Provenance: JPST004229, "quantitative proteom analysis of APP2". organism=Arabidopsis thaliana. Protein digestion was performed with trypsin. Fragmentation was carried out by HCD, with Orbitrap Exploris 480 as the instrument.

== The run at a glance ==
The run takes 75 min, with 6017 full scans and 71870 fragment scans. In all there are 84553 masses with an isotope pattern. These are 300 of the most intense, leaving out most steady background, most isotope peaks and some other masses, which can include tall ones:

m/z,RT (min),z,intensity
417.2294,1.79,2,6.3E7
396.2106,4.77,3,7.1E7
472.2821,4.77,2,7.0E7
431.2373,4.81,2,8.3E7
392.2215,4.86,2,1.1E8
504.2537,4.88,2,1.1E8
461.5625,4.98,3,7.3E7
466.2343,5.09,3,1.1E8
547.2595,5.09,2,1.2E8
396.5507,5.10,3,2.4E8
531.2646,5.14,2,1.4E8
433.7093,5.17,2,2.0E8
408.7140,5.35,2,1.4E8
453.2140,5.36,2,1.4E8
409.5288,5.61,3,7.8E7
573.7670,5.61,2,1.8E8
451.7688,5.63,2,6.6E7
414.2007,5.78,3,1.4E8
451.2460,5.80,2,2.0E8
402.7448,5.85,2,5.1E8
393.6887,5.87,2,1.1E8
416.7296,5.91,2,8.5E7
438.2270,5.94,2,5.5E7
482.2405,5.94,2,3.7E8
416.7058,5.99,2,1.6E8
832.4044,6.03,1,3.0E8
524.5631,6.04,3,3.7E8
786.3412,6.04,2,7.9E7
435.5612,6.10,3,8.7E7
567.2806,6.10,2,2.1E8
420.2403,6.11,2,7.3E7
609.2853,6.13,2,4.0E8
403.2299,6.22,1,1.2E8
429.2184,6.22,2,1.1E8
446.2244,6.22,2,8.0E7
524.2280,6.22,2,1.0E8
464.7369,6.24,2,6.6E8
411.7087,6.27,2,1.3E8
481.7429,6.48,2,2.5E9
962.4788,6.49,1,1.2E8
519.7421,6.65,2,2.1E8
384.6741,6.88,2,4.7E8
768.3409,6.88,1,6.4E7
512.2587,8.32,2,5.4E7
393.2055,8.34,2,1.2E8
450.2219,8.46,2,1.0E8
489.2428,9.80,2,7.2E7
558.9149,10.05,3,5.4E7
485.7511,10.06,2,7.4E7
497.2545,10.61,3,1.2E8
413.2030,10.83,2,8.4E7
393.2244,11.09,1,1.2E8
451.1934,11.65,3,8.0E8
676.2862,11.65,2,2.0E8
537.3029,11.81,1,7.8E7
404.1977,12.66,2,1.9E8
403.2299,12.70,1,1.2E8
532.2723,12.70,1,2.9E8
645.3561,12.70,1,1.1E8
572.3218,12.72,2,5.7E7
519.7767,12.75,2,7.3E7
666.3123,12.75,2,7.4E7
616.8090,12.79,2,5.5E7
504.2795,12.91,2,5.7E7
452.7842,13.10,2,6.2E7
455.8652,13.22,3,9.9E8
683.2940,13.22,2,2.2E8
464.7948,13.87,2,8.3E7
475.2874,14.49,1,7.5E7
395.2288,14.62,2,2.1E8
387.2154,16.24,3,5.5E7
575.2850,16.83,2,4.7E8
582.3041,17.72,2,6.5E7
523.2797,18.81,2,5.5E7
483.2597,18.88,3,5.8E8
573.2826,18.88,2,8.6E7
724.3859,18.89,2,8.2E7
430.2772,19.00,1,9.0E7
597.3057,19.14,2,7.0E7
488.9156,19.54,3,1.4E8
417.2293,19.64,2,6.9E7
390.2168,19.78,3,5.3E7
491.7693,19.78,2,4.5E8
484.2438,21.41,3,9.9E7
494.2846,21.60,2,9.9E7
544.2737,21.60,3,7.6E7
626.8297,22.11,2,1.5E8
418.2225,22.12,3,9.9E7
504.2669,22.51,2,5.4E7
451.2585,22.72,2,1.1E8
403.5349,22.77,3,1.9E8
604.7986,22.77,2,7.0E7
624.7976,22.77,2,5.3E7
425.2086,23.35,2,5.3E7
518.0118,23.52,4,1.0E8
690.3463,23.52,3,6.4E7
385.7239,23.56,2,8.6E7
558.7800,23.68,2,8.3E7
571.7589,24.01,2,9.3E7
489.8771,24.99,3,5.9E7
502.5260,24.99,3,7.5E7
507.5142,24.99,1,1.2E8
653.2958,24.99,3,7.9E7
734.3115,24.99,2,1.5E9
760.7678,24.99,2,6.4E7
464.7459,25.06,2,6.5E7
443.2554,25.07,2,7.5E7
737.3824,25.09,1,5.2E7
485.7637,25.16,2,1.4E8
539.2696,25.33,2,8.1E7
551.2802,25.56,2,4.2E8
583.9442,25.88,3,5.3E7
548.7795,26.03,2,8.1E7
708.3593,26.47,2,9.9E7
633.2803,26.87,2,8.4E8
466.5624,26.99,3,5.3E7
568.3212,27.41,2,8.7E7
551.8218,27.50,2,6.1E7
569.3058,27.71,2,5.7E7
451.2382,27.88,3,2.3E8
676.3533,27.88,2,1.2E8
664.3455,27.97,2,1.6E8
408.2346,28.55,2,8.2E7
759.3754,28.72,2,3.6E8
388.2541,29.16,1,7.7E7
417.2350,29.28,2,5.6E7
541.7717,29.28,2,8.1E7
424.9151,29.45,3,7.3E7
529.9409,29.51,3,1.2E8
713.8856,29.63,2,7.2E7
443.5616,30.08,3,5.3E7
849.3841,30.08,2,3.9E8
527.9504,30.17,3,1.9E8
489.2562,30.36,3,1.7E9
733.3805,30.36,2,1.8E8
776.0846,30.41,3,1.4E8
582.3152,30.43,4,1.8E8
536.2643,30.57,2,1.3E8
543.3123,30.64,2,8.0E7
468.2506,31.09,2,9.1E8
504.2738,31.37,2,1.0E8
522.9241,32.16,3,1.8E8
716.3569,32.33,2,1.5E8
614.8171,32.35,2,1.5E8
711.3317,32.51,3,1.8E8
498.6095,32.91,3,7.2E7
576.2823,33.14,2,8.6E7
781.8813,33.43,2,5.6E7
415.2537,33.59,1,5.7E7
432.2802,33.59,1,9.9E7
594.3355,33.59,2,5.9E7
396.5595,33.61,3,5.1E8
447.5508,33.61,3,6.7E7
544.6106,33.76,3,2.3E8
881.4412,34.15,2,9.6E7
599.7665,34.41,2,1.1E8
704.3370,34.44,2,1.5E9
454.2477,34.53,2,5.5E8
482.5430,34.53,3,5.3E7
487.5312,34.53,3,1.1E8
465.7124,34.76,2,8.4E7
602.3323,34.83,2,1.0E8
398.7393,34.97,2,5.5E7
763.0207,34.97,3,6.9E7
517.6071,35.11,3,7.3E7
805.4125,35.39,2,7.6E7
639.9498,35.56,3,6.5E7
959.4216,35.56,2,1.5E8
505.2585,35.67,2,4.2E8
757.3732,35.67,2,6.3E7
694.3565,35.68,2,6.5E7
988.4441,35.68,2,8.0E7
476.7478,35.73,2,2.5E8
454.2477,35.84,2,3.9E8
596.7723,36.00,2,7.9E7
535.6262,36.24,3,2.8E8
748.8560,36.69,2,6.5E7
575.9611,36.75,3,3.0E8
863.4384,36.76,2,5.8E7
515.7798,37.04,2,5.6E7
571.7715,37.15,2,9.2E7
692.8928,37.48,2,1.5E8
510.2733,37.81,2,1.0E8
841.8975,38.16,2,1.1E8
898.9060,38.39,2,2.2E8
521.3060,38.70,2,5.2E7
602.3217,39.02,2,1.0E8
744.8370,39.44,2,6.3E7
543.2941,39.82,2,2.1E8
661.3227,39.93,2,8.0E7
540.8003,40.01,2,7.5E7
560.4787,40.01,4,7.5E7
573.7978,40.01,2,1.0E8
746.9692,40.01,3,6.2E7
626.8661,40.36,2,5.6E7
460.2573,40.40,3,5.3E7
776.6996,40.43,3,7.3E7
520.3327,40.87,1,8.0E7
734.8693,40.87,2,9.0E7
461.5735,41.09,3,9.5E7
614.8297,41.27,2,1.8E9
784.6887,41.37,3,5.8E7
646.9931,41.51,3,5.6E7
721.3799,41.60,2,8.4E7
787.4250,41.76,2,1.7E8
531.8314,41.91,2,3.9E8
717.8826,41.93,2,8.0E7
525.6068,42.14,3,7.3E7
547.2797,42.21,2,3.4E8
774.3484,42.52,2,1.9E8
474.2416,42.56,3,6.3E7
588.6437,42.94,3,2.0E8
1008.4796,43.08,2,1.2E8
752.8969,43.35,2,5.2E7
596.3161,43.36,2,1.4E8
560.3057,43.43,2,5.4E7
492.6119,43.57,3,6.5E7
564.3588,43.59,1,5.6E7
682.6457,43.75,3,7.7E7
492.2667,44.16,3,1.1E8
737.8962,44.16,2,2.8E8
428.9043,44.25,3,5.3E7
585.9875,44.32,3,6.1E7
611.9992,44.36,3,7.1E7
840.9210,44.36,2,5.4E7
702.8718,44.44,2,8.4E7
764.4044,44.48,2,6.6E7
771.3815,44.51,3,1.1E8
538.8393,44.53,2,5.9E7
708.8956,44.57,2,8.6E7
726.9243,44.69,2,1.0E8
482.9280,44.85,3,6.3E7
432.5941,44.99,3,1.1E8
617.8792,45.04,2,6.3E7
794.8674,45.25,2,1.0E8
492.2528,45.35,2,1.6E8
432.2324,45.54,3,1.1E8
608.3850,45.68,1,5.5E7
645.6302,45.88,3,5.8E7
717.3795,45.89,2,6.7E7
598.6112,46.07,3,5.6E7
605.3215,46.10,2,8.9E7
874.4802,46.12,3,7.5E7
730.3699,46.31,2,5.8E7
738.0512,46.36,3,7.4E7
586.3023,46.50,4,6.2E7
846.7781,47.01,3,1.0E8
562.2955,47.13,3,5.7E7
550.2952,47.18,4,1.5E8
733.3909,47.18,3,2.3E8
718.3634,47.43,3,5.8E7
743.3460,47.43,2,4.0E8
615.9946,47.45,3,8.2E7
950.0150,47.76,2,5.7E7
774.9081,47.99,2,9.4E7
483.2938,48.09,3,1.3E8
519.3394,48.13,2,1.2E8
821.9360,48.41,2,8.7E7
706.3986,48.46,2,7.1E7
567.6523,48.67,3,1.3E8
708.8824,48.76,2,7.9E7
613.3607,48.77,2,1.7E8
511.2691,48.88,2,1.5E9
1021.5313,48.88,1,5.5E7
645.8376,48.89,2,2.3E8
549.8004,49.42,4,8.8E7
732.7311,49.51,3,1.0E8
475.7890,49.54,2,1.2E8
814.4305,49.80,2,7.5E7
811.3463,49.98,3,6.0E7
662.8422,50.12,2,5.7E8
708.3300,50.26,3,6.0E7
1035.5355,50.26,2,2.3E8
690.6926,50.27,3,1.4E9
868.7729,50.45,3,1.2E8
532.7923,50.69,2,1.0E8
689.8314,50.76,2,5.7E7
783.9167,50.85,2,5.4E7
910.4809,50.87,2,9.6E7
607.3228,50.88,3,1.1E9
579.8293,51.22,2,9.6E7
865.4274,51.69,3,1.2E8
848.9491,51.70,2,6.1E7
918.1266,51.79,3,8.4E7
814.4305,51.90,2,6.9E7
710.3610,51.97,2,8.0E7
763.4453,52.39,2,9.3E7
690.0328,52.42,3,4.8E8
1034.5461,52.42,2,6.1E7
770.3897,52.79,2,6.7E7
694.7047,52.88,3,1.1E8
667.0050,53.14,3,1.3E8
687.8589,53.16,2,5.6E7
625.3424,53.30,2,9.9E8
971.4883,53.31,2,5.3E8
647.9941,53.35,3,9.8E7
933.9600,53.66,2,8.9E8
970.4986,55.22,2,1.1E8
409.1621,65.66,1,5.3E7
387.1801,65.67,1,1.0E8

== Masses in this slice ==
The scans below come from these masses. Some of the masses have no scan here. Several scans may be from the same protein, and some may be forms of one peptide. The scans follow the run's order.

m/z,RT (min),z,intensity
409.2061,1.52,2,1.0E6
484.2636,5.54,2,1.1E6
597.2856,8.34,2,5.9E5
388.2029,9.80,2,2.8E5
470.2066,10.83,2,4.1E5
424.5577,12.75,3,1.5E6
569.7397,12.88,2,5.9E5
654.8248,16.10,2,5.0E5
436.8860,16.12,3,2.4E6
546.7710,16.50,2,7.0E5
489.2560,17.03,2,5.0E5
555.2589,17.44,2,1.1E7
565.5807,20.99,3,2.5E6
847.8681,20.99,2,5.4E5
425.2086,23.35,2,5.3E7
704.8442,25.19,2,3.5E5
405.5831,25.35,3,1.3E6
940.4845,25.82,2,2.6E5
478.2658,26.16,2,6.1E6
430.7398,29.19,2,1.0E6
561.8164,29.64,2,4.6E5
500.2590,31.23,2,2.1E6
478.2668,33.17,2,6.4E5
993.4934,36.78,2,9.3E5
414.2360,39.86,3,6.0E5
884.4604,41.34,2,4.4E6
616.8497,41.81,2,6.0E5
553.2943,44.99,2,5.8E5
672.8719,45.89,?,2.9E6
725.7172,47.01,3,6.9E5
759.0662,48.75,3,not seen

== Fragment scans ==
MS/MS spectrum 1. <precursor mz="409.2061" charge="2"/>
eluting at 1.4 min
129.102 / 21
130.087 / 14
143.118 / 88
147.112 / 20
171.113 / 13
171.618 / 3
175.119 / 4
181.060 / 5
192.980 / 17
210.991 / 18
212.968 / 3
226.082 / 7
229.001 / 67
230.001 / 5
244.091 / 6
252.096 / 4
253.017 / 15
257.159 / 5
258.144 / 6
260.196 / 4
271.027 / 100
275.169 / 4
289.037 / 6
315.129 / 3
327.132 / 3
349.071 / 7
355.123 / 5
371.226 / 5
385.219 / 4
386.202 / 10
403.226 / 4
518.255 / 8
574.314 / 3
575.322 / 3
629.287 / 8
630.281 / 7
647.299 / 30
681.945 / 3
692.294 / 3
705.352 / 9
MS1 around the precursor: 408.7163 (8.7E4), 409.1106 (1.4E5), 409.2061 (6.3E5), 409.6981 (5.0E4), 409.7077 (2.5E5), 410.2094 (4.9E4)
Annotated peaks:
y1	147.112
y2	275.169
y3	403.226
y4	518.255
y5	647.299
b2	171.113
y1-H2O	129.102
y1-NH3	130.087
y2-H2O	257.159
y2-NH3	258.144
y3-H2O	385.219
y3-NH3	386.202
y5-H2O	629.287
a2	143.118
Best hit: GLEDQQK
How sure: 0.99
Alternatives: none in contention
Source protein: hypothetical protein (AXX17_At1g03340, A0A178WEF3)

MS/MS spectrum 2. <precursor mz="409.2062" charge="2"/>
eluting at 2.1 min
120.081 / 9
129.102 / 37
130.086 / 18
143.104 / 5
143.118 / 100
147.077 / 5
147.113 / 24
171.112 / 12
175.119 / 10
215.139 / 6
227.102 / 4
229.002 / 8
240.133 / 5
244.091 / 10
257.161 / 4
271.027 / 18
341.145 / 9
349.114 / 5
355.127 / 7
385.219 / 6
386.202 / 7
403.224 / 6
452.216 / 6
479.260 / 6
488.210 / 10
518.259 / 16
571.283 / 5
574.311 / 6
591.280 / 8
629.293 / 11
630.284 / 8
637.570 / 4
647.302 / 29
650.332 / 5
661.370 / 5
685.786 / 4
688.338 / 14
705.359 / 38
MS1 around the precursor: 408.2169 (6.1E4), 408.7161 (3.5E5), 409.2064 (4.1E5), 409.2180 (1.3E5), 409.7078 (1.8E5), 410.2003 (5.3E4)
Same precursor as scan 1. Recurring here: that scan's b2, y1, y4 and y5.
Annotated peaks:
y1	147.113
y4	518.259
y5	647.302
b2	171.112
y1-H2O	129.102
y1-NH3	130.086
y2-H2O	257.161
y3-H2O	385.219
y3-NH3	386.202
y5-H2O	629.293
a2	143.118
internal DQ	244.091
Best hit: GLEDQQK
How sure: 0.95
Alternatives: none in contention
Source protein: hypothetical protein (AXX17_At1g03340, A0A178WEF3)

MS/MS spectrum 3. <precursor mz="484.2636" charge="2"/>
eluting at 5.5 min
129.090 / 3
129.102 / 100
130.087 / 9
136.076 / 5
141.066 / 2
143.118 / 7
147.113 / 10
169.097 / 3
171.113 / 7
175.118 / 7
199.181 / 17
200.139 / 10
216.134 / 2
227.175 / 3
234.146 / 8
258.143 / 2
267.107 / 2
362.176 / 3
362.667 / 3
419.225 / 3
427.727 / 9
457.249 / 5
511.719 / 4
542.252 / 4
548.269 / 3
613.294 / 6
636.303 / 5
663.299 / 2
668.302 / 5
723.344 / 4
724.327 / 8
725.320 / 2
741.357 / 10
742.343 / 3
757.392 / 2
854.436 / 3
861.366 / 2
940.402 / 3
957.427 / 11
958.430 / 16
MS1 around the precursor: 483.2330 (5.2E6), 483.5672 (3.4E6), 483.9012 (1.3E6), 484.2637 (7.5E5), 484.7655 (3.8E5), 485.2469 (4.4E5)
Annotated peaks:
y1	147.113
y4	542.252
y5	613.294
y6	741.357
y7	854.436
b2	227.175
y1-H2O	129.102
y1-NH3	130.087
y2-H2O	258.143
y6-H2O	723.344
y6-NH3	724.327
y6-H2O(2+)	362.176
y6-NH3(2+)	362.667
a2	199.181
Best hit: LIQAHEEK
How sure: 0.99
Alternatives: none in contention
Source protein: Non-canonical heme oxygenase HOZ, chloroplastic (HOZ, Q8LDU1)

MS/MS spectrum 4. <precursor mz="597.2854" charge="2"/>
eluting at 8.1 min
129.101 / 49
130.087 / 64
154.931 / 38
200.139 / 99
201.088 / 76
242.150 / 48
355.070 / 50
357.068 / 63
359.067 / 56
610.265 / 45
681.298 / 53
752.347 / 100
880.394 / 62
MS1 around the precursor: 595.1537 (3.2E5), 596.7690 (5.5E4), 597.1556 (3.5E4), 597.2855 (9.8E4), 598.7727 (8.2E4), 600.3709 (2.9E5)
Annotated peaks:
y6	610.265
y7	681.298
y8	752.347
y9	880.394
b2	201.088
y1-H2O	129.101
y1-NH3	130.087
internal LQ	242.150
Best hit: AELQAASSSDSK
How sure: 0.90
Alternatives: none in contention
Source protein: Beta carbonic anhydrase 2, chloroplastic (BCA2, P42737)

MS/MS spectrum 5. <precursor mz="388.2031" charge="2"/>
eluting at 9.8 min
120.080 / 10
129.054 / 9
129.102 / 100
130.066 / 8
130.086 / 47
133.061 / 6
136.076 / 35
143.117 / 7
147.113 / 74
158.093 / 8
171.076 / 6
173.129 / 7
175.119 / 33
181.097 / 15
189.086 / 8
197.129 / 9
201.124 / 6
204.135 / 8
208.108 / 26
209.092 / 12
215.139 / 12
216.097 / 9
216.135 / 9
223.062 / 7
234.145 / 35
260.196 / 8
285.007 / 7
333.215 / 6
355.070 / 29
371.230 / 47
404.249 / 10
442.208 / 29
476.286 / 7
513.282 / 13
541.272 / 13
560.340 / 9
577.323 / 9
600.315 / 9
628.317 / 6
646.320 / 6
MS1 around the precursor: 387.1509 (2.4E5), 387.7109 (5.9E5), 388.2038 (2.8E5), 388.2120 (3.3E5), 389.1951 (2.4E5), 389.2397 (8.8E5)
Annotated peaks:
y1	147.113
y2	234.145
y3	333.215
y4	404.249
b2	209.092
y1-H2O	129.102
y1-NH3	130.086
y2-H2O	216.135
a2	181.097
imm(Y)	136.076
Best hit: (-17.03)-QPYAVSK
How sure: 0.99
Alternatives: none in contention
Source protein: Large ribosomal subunit protein uL4y (RPL4D, P49691) (or a close relative)

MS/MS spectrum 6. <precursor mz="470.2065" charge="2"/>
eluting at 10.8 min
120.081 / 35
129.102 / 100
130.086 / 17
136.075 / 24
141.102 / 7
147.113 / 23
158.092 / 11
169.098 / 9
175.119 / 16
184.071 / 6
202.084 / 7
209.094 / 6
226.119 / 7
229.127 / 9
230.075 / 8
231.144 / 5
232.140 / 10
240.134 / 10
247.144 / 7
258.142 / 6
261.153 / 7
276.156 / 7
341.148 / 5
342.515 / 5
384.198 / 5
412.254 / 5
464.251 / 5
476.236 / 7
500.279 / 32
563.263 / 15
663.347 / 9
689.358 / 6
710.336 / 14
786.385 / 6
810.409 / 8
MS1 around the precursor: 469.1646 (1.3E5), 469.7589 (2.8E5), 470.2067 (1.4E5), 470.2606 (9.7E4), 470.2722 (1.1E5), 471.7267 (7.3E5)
Annotated peaks:
y1	147.113
y2	276.156
y4	476.236
y5	563.263
y6	710.336
b2	230.075
y1-H2O	129.102
y1-NH3	130.086
y2-H2O	258.142
a2	202.084
imm(F)	120.081
Best hit: NDFSAEEK
How sure: 0.99
Alternatives: none in contention
Source protein: ER membrane protein complex subunit 10 (At1g65270, A0A654EWV8)

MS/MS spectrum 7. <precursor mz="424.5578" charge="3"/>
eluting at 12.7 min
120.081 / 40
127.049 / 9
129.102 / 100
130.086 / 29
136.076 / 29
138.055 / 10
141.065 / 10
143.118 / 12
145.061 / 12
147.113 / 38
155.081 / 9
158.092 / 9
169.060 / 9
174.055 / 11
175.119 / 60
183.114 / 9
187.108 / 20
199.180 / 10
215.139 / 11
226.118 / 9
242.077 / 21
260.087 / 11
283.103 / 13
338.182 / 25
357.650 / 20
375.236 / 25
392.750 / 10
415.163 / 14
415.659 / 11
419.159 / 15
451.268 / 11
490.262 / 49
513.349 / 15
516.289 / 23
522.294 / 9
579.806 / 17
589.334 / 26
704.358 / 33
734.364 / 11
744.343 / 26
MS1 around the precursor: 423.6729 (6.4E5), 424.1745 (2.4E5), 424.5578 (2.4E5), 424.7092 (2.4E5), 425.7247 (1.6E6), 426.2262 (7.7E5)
Annotated peaks:
y1	147.113
y4	513.349
y9(2+)	522.294
y10(2+)	579.806
y1-H2O	129.102
y1-NH3	130.086
Best hit: (+42.01)-ADSEADKPLRK
How sure: 0.90
Alternatives: none in contention
Source protein: Accelerated cell death 11 (ACD11, O64587)

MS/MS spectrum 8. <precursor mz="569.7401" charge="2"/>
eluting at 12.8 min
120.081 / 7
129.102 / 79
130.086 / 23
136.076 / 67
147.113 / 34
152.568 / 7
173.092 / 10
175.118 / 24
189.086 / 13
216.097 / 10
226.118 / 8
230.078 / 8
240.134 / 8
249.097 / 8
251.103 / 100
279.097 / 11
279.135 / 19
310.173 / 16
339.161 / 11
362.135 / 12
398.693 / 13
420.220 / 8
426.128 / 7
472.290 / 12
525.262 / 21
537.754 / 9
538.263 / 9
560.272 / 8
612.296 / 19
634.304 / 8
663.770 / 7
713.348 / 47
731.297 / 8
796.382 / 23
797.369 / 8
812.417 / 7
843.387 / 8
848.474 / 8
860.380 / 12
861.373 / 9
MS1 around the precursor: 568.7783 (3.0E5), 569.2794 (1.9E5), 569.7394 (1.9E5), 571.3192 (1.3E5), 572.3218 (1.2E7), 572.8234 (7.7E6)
Annotated peaks:
y1	147.113
y2	310.173
y4	525.262
y5	612.296
y6	713.348
y7	860.380
b2	279.097
b3	426.128
y1-H2O	129.102
y1-NH3	130.086
y3-H2O	420.220
y7-CH4SO	796.382
b3-CH4SO	362.135
a2	251.103
internal TS	189.086
internal SQ	216.097
imm(Y)	136.076
Best hit: DYM(+15.99)TSSQYK
How sure: 0.99
Alternatives: none in contention
Source protein: hypothetical protein (AXX17_At1g03340, A0A178WEF3)

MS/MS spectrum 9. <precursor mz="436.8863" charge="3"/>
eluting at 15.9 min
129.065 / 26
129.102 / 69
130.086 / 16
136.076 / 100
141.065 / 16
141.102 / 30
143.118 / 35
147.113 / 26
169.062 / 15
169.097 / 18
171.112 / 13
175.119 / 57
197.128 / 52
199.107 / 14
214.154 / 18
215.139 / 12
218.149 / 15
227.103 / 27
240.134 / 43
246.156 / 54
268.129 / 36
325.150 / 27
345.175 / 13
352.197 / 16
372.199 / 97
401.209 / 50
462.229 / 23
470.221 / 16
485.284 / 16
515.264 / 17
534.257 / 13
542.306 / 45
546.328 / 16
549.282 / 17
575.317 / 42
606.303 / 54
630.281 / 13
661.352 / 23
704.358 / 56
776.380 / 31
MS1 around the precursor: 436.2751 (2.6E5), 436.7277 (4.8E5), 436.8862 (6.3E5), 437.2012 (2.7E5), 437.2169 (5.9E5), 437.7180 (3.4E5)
Annotated peaks:
y1	147.113
y2	218.149
y5	546.328
y6	661.352
y7	776.380
y8(2+)	470.221
y10(2+)	534.257
y1-H2O	129.102
y1-NH3	130.086
b4-H2O	352.197
b5-H2O	515.264
b6-H2O	630.281
a2	214.154
imm(Y)	136.076
Best hit: QIGAYDDAEKAK
How sure: 0.99
Alternatives: none in contention
Source protein: Large ribosomal subunit protein uL4y (RPL4D, P49691) (or a close relative)

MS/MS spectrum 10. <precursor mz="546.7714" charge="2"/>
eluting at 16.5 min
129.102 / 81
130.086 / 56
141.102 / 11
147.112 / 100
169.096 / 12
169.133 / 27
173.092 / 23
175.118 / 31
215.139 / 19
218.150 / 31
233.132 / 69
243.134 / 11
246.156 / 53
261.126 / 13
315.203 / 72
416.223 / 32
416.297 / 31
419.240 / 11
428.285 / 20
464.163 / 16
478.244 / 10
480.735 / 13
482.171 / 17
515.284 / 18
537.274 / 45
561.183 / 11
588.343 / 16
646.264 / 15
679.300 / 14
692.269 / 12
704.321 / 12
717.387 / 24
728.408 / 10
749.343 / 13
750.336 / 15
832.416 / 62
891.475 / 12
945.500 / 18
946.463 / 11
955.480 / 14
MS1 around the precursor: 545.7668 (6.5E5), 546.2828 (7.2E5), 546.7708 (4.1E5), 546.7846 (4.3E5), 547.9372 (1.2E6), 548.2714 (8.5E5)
Annotated peaks:
y1	147.112
y3	416.297
y5	588.343
y6	717.387
y7	832.416
y8	945.500
b2	261.126
y1-H2O	129.102
y1-NH3	130.086
a2	233.132
Best hit: M(+15.99)IDEGDLRK
How sure: 0.99
Alternatives: none in contention
Source protein: Geranylgeranyl diphosphate reductase, chloroplastic (CHLP, Q9CA67)

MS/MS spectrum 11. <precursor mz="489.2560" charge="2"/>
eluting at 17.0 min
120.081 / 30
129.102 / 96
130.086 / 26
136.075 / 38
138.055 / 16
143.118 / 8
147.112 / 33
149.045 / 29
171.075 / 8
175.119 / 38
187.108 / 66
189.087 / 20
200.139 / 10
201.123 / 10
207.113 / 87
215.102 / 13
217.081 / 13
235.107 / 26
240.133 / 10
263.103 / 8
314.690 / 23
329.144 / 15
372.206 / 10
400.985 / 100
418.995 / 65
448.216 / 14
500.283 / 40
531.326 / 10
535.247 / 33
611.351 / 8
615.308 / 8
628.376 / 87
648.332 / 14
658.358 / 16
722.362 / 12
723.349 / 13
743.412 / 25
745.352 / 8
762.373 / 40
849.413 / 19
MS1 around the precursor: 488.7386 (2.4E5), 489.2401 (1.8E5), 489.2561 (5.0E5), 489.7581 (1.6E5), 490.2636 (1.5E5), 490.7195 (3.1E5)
Annotated peaks: none
Best hit: unidentified

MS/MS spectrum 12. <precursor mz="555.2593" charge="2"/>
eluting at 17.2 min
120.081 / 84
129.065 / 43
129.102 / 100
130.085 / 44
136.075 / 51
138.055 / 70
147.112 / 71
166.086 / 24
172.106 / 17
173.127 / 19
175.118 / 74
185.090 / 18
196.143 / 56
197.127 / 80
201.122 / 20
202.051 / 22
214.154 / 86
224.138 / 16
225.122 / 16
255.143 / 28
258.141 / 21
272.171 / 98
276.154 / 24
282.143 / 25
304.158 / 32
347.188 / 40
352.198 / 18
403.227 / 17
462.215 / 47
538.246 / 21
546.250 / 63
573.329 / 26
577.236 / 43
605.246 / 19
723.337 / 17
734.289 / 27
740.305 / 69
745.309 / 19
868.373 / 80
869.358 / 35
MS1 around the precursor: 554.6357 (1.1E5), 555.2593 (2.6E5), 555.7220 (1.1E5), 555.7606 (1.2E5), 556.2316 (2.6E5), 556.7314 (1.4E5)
Relative to scan 9, this peptide measures about 199.13 Da lighter. Recurring here: that scan's y1. Shifted by that mass: that scan's y5 to 347.188 (y3 here), y6 to 462.215 (y4 here), y7 to 577.236 (y5 here).
Annotated peaks:
y1	147.112
y2	276.154
y3	347.188
y4	462.215
y5	577.236
y6	740.305
y8	868.373
y1-H2O	129.102
y1-NH3	130.085
y2-H2O	258.141
b2-H2O	224.138
b2-NH3	225.122
b3-NH3	282.143
b4-H2O	352.198
b7-H2O	745.309
a2	214.154
precursor-H2O(2+)	546.250
internal GA	129.065
imm(Y)	136.075
Best hit: QIGAYDDAEK
How sure: 0.99
Alternatives: none in contention
Source protein: Large ribosomal subunit protein uL4y (RPL4D, P49691) (or a close relative)

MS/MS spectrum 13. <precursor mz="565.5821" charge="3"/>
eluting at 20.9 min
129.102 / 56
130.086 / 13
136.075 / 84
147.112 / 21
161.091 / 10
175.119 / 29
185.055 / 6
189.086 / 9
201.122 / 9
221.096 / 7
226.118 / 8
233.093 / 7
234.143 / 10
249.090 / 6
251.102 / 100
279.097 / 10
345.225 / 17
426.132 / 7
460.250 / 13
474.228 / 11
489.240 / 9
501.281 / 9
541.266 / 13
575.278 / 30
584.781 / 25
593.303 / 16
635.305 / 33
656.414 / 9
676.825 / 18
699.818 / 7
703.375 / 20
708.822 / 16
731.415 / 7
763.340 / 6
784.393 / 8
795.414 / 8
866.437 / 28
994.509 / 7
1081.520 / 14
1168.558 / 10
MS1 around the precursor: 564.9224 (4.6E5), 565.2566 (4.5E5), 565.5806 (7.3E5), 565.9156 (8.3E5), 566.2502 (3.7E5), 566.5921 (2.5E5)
Compared with scan 8, the neutral mass is about 556.26 Da heavier. Shared peaks include scan 8's b2 and b3. Moved by the same mass: scan 8's y1 to 703.375 (y6 here), y2 to 866.437 (y7 here), y4 to 1081.520 (y9 here), y5 to 1168.558 (y10 here).
Annotated peaks:
y1	175.119
y3	345.225
y4	460.250
y5	575.278
y6	703.375
y7	866.437
y9	1081.520
y9(2+)	541.266
y10	1168.558
y10(2+)	584.781
y11(2+)	635.305
y12(2+)	708.822
b2	279.097
b3	426.132
y8-NH3(2+)	489.240
y12-CH4SO(2+)	676.825
y12-H2O(2+)	699.818
a2	251.102
internal TS-CO	161.091
internal TS	189.086
internal M(+15.99)T-CO	221.096
internal M(+15.99)T	249.090
imm(Y)	136.075
Best hit: DYM(+15.99)TSSQYKDDVAR
How sure: 0.99
Alternatives: none in contention
Source protein: hypothetical protein (AXX17_At1g03340, A0A178WEF3)

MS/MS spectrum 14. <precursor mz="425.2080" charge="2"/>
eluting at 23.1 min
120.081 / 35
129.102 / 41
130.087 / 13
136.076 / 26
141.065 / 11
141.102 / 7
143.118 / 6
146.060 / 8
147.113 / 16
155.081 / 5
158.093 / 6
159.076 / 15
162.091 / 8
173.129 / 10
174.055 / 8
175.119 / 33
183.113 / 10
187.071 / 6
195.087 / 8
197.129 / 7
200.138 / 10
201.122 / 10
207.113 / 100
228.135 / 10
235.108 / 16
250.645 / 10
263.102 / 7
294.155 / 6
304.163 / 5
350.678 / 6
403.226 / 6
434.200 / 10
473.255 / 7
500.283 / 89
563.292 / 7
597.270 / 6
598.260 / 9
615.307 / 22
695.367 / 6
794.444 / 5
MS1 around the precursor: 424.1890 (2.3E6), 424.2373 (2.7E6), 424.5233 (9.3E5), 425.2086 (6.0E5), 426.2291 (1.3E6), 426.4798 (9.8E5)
Annotated peaks:
y1	175.119
y2	304.163
y3	403.226
y4	500.283
y4(2+)	250.645
y5	615.307
b2	235.108
y1-NH3	158.093
a2	207.113
internal PV	197.129
internal FD	263.102
imm(F)	120.081
Best hit: SFDPVER
How sure: 0.99
Alternatives: none in contention
Source protein: Beta carbonic anhydrase 2, chloroplastic (BCA2, P42737)

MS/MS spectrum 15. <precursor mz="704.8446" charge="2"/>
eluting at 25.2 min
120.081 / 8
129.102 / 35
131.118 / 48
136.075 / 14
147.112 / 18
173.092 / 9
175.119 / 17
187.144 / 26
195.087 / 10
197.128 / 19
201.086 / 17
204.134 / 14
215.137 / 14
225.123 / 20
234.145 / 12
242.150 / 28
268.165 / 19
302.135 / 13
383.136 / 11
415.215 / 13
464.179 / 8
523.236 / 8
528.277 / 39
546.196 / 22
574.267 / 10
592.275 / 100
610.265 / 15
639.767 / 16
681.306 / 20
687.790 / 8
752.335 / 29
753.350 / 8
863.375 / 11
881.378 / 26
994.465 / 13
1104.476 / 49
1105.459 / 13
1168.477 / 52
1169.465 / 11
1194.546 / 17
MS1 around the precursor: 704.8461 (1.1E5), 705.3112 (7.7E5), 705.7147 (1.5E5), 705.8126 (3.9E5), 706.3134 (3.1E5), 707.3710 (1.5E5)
Against scan 4, the neutral mass is about 215.12 Da heavier. The peaks in common include that scan's y6, y7 and y8.
Annotated peaks:
y1	147.112
y2	234.145
y5	523.236
y6	610.265
y7	681.306
y8	752.335
y9	881.378
y10	994.465
y12	1194.546
b2	215.137
b4	415.215
y1-H2O	129.102
y9-H2O	863.375
b2-H2O	197.128
b3-H2O	268.165
a2	187.144
internal TAE	302.135
Best hit: ITAELQ(+0.98)AASSSDSK
How sure: 0.99
Alternatives: none in contention
Source protein: Beta carbonic anhydrase 2, chloroplastic (BCA2, P42737)

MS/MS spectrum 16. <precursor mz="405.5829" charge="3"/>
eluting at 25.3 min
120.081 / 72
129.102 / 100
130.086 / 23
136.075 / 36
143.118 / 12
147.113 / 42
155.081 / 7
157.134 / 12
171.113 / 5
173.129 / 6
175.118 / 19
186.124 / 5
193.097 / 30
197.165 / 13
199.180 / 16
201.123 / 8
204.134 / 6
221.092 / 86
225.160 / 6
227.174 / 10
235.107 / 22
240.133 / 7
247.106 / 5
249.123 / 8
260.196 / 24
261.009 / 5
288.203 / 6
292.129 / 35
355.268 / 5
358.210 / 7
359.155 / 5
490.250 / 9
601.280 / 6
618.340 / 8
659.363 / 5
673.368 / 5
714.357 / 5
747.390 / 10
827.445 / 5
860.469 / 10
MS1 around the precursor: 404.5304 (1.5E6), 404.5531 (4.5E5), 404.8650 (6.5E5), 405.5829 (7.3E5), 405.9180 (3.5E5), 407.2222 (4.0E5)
Annotated peaks:
y1	147.113
y2	260.196
y4	490.250
y5	618.340
y6	747.390
y7	860.469
b3	355.268
y1-H2O	129.102
y1-NH3	130.086
b2-NH3	225.160
Best hit: KLLIEKDDLK
How sure: 0.80
Alternatives: LLKLEKDDLK 0.20
Source protein: Beta carbonic anhydrase 2, chloroplastic (BCA2, P42737), if the peptide is right

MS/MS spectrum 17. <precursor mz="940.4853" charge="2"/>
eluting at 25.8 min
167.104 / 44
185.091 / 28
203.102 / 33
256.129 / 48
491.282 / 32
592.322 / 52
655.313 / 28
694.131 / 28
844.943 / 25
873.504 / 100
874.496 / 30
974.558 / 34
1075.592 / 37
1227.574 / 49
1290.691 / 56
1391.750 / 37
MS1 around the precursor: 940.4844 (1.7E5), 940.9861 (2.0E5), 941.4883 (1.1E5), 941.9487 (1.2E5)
Annotated peaks:
y5	491.282
y6	592.322
y9	873.504
y10	974.558
y11	1075.592
y14	1290.691
y15	1391.750
b2	203.102
b2-H2O	185.091
b3-H2O	256.129
Best hit: TTATNTGGTTTPAITTTAAK
How sure: 0.90
Alternatives: none in contention
Source protein: Probable NAD(P)H dehydrogenase (quinone) FQR1-like 2 (At4g36750, O23207)

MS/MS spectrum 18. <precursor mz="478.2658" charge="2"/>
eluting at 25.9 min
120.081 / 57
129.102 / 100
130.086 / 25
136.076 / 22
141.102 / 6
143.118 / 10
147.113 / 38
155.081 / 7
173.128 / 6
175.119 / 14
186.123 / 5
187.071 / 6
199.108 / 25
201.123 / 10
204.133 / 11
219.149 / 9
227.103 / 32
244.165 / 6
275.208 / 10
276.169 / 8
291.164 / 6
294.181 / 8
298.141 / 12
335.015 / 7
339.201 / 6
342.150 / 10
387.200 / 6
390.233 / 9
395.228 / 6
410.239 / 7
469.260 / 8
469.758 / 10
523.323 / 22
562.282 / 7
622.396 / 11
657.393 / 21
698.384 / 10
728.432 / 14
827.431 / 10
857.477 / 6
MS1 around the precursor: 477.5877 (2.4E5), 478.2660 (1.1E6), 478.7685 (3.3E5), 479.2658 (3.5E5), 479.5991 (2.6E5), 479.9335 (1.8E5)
Annotated peaks:
y1	147.113
y2	275.208
y4	523.323
y5	622.396
b2	187.071
y1-H2O	129.102
y1-NH3	130.086
precursor-H2O(2+)	469.260
imm(F)	120.081
Best hit: EGFVTFKK
How sure: 0.99
Alternatives: none in contention
Source protein: Beta carbonic anhydrase 2, chloroplastic (BCA2, P42737)

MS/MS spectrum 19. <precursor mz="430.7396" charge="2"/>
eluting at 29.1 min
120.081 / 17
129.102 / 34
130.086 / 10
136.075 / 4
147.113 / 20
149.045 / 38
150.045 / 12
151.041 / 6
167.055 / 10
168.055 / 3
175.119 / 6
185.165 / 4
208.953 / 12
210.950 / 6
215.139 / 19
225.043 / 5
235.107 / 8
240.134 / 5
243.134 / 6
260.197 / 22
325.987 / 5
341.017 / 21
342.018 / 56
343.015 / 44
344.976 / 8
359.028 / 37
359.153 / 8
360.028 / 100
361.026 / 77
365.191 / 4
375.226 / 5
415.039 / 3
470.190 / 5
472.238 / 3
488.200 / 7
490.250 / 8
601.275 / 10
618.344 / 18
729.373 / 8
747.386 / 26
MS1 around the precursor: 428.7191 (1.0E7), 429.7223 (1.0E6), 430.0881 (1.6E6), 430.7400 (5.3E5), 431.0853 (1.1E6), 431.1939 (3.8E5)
Annotated peaks:
y1	147.113
y2	260.197
y3	375.226
y4	490.250
y5	618.344
y6	747.386
b2	243.134
y1-H2O	129.102
y1-NH3	130.086
y4-H2O	472.238
y6-H2O	729.373
y6-H2O(2+)	365.191
a2	215.139
internal KDD	359.153
internal EKDD	488.200
Best hit: IEKDDLK
How sure: 0.98
Alternatives: none in contention
Source protein: Beta carbonic anhydrase 2, chloroplastic (BCA2, P42737) (or a close relative)

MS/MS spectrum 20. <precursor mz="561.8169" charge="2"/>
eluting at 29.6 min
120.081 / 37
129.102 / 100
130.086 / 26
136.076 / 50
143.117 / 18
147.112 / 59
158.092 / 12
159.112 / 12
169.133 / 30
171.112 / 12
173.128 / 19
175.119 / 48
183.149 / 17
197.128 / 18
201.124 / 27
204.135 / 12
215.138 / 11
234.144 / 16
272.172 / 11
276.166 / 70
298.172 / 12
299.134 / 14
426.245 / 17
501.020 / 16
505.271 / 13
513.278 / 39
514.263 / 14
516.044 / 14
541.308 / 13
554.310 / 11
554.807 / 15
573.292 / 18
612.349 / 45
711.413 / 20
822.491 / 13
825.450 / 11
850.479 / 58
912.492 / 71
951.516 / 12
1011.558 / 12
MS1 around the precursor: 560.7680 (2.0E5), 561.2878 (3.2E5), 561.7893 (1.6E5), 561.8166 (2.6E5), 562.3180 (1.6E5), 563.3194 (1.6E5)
Annotated peaks:
y1	175.119
y4	426.245
y5	513.278
y6	612.349
y7	711.413
y8	825.450
y9	912.492
y10(2+)	505.271
b3	298.172
y1-NH3	158.092
a2	183.149
internal PSN	299.134
Best hit: LPSNVVSPPGR
How sure: 0.99
Alternatives: none in contention
Source protein: ER membrane protein complex subunit 10 (At1g65270, A0A654EWV8)

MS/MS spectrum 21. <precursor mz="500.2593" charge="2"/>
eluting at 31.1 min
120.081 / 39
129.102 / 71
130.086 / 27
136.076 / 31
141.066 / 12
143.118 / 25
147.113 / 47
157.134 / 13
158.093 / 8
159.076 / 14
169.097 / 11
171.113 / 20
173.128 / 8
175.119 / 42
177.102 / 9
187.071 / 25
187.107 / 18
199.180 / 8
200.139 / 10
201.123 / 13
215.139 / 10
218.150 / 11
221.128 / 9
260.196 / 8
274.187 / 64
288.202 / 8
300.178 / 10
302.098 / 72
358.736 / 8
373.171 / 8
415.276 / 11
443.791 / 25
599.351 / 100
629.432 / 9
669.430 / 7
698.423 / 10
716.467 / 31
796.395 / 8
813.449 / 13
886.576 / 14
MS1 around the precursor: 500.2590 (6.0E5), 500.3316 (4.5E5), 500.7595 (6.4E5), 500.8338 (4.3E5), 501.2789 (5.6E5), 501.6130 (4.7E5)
Annotated peaks:
y1	175.119
y2	274.187
y5	599.351
y5(2+)	300.178
y6	698.423
y7	813.449
b2	187.071
b3	302.098
y1-NH3	158.093
a2	159.076
Best hit: ADDVPLDVR
How sure: 0.99
Alternatives: none in contention
Source protein: ATP sulfurylase 2 (APS2, Q43870)

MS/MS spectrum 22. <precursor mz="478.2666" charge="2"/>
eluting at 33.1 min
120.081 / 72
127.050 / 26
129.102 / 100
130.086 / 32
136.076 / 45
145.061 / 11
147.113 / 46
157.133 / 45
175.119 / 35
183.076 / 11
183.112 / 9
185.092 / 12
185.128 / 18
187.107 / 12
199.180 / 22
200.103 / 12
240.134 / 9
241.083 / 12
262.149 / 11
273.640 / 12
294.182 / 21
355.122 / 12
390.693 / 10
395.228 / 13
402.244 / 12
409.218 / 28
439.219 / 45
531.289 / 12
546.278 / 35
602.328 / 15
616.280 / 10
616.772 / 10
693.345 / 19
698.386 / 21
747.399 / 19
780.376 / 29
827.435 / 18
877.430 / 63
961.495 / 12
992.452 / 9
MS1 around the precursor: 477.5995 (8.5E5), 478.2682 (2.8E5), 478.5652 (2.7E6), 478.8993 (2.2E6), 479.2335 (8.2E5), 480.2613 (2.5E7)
Annotated peaks:
y1	147.113
y2	294.182
y3	395.228
y6	698.386
y7	827.435
y1-H2O	129.102
y1-NH3	130.086
b2-H2O	240.134
imm(F)	120.081
Best hit: KEGFVTFK
How sure: 0.99
Alternatives: none in contention
Source protein: Beta carbonic anhydrase 2, chloroplastic (BCA2, P42737)

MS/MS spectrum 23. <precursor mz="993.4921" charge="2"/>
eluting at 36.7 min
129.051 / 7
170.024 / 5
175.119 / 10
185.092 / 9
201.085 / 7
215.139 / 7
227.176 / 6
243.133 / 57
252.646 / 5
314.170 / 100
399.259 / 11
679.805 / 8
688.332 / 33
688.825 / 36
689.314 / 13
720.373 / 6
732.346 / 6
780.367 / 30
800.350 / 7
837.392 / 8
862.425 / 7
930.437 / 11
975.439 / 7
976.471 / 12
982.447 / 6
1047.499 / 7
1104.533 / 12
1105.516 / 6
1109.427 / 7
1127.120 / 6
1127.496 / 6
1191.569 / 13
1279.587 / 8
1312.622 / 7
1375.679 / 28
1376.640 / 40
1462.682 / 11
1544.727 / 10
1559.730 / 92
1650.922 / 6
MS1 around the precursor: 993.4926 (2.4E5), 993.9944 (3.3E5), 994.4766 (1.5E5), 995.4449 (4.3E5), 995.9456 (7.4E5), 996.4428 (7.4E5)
Annotated peaks:
y1	175.119
y7	862.425
y8	976.471
y9	1047.499
y10	1104.533
y11	1191.569
y13(2+)	688.332
y14	1462.682
y15	1559.730
y15(2+)	780.367
b2	243.133
b3	314.170
y13-NH3(2+)	679.805
a2	215.139
internal PS	185.092
internal EA	201.085
Best hit: IEALPSPSSGANTESEIQR
How sure: 0.99
Alternatives: none in contention
Source protein: Uncharacterized protein At2g44760 (O80515)

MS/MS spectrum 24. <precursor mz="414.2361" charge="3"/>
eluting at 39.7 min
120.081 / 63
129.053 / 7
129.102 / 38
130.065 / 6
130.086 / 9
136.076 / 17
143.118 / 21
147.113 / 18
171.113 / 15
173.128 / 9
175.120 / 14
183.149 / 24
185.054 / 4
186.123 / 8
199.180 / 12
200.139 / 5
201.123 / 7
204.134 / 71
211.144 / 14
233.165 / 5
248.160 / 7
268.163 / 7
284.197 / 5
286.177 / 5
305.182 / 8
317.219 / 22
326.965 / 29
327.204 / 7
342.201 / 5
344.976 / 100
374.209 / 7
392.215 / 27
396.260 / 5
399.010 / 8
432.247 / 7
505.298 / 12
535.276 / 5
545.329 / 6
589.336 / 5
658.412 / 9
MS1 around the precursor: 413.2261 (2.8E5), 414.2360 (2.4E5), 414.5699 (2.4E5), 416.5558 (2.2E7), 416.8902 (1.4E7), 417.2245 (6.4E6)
Annotated peaks:
y1	147.113
y2	248.160
y3	305.182
y4	392.215
y5	505.298
b2	200.139
b5	589.336
y1-H2O	129.102
y1-NH3	130.086
imm(F)	120.081
Best hit: AKEFLFISGTK
How sure: 0.99
Alternatives: none in contention
Source protein: ATP sulfurylase 2 (APS2, Q43870)

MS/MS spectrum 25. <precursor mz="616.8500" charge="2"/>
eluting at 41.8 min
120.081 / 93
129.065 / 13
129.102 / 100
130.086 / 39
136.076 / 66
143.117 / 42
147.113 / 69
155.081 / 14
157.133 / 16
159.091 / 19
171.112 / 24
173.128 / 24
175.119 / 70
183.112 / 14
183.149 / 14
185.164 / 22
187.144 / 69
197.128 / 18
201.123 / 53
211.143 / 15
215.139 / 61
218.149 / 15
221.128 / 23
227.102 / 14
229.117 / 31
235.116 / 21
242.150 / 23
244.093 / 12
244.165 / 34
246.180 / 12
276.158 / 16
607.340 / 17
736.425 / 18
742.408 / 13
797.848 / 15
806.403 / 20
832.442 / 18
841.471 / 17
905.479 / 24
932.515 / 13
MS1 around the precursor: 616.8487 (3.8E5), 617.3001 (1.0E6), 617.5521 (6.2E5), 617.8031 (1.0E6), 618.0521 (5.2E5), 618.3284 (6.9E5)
Annotated peaks:
y1	147.113
y2	218.149
y7	806.403
y8	905.479
b2	215.139
y1-H2O	129.102
y1-NH3	130.086
y2-NH3	201.123
y7-CH4SO	742.408
y8-CH4SO	841.471
b2-H2O	197.128
a2	187.144
Best hit: TLIVEM(+15.99)LQAAK
How sure: 0.99
Alternatives: none in contention
Source protein: Non-canonical heme oxygenase HOZ, chloroplastic (HOZ, Q8LDU1)

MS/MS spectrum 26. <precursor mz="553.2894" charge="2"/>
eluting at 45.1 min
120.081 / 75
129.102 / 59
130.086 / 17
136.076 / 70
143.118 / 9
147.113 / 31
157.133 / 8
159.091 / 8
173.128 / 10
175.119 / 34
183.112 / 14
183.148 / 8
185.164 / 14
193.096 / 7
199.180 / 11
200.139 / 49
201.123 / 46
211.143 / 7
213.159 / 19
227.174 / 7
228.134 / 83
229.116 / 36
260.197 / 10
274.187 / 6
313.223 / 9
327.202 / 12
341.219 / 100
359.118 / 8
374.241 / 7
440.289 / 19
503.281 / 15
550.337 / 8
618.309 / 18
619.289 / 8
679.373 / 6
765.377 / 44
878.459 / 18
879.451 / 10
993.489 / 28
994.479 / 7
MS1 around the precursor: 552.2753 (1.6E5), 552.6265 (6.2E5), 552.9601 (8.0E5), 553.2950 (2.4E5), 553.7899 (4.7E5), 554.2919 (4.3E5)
Annotated peaks: none
Best hit: no peptide assigned

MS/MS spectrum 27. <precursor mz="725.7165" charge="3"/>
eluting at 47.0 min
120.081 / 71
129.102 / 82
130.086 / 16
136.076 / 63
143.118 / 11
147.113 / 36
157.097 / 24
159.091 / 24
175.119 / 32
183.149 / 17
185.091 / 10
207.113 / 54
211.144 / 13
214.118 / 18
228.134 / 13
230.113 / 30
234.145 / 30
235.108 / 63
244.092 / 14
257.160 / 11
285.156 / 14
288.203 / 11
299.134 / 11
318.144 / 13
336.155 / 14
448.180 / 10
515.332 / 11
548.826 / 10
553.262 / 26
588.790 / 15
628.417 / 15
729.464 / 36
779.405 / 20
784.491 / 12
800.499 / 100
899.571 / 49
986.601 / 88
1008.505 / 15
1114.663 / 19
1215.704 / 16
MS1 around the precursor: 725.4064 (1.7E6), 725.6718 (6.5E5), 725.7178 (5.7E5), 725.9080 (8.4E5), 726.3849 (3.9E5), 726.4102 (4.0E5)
Annotated peaks:
y1	147.113
y7	784.491
y14(2+)	779.405
b2	157.097
b3	214.118
b4	285.156
y1-NH3	130.086
a2	129.102
a4	257.160
internal VGA	228.134
imm(F)	120.081
Best hit: GVGAVFSPITGEM(+15.99)EPIEIGKK
How sure: 0.90
Alternatives: none in contention
Source protein: Uncharacterized protein At2g44760 (O80515)
Probable second peptide in the scan: AYTQSVATLNLLR, 2+, precursor 725.41. Ions: y1 175.119, b2 235.108, y2 288.203, b3 336.155, y4 515.332, y5 628.417, y6 729.464, y7 800.499, y8 899.571, y9 986.601, y11 1215.704

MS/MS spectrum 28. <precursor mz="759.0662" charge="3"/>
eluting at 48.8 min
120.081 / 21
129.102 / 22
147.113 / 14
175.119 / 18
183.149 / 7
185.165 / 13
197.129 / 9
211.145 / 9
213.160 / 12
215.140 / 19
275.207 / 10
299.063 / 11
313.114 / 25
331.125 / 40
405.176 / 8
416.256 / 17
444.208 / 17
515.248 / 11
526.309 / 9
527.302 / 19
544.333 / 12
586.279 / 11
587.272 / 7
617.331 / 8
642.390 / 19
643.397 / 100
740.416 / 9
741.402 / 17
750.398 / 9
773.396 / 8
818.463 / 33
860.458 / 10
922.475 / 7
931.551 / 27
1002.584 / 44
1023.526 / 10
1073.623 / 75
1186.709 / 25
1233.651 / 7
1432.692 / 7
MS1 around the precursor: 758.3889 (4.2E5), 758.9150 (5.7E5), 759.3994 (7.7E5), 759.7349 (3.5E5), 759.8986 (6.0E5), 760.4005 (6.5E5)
Annotated peaks:
y1	147.113
y4	416.256
y14	1432.692
y15(2+)	773.396
b2	213.160
b5	617.331
y1-H2O	129.102
a2	185.165
imm(F)	120.081
Best hit: VLFEQIIASEGDNSLKDPATK
How sure: 0.90
Alternatives: none in contention
Source protein: Accelerated cell death 11 (ACD11, O64587)

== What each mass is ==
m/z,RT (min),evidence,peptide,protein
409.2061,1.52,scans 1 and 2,GLEDQQK,hypothetical protein (A0A178WEF3)
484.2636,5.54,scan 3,LIQAHEEK,HOZ
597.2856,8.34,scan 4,AELQAASSSDSK,BCA2
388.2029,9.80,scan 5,(-17.03)-QPYAVSK,RPL4D (or a close relative)
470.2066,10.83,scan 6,NDFSAEEK,ER membrane protein complex subunit 10 (A0A654EWV8)
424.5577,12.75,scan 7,(+42.01)-ADSEADKPLRK,ACD11
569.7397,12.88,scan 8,DYM(+15.99)TSSQYK,hypothetical protein (A0A178WEF3)
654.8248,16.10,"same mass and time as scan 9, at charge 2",QIGAYDDAEKAK,RPL4D (or a close relative)
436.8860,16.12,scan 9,QIGAYDDAEKAK,RPL4D (or a close relative)
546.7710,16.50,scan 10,M(+15.99)IDEGDLRK,CHLP
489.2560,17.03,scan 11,unknown,-
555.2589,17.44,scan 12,QIGAYDDAEK,RPL4D (or a close relative)
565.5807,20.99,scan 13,DYM(+15.99)TSSQYKDDVAR,hypothetical protein (A0A178WEF3)
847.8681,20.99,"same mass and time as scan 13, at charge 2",DYM(+15.99)TSSQYKDDVAR,hypothetical protein (A0A178WEF3)
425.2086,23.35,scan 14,SFDPVER,BCA2
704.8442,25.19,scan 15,ITAELQ(+0.98)AASSSDSK,BCA2
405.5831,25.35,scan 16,KLLIEKDDLK (uncertain),"BCA2, if the peptide is right"
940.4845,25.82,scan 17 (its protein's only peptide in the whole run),TTATNTGGTTTPAITTTAAK,At4g36750 (rests on one peptide)
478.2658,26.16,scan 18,EGFVTFKK,BCA2
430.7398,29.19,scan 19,IEKDDLK,BCA2 (or a close relative)
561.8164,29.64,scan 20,LPSNVVSPPGR,ER membrane protein complex subunit 10 (A0A654EWV8)
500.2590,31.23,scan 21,ADDVPLDVR,APS2
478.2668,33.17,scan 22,KEGFVTFK,BCA2
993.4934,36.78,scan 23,IEALPSPSSGANTESEIQR,Uncharacterized protein At2g44760 (O80515)
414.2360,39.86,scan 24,AKEFLFISGTK,APS2
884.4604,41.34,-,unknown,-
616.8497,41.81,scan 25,TLIVEM(+15.99)LQAAK,HOZ
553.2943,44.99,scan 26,unknown,-
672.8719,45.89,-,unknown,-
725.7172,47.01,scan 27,GVGAVFSPITGEM(+15.99)EPIEIGKK,Uncharacterized protein At2g44760 (O80515)
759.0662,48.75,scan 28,VLFEQIIASEGDNSLKDPATK,ACD11

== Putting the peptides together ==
- Scans 1, 2, 8 and 13: 3 peptides of hypothetical protein (AXX17_At1g03340, A0A178WEF3). These scans cover residues 83-96 and 214-220 of its 271 residues.
- Scans 3 and 25: 2 peptides of Non-canonical heme oxygenase HOZ, chloroplastic (HOZ, Q8LDU1). These scans cover residues 70-77 and 309-319 of its 321 residues.
- Scans 4, 14, 15, 18, 19 and 22: 6 peptides of Beta carbonic anhydrase 2, chloroplastic (BCA2, P42737). These scans cover residues 90-96, 106-126 and 128-136 of its 331 residues. 1 of the peptides could also come from a close relative. Scan 16 may belong here too.
- Scans 5, 9 and 12: 3 peptides of Large ribosomal subunit protein uL4y (RPL4D, P49691). These scans cover residues 56-62 and 179-190 of its 407 residues. Each could also come from a close relative.
- Scans 6 and 20: 2 peptides of ER membrane protein complex subunit 10 (At1g65270, A0A654EWV8). These scans cover residues 117-124 and 141-151 of its 292 residues.
- Scans 7 and 28: 2 peptides of Accelerated cell death 11 (ACD11, O64587). These scans cover residues 2-12 and 113-133 of its 206 residues.
- Scans 21 and 24: 2 peptides of ATP sulfurylase 2 (APS2, Q43870). These scans cover residues 302-310 and 422-432 of its 476 residues.
- Scans 23 and 27: 2 peptides of Uncharacterized protein At2g44760 (O80515). These scans cover residues 163-183 and 196-214 of its 504 residues.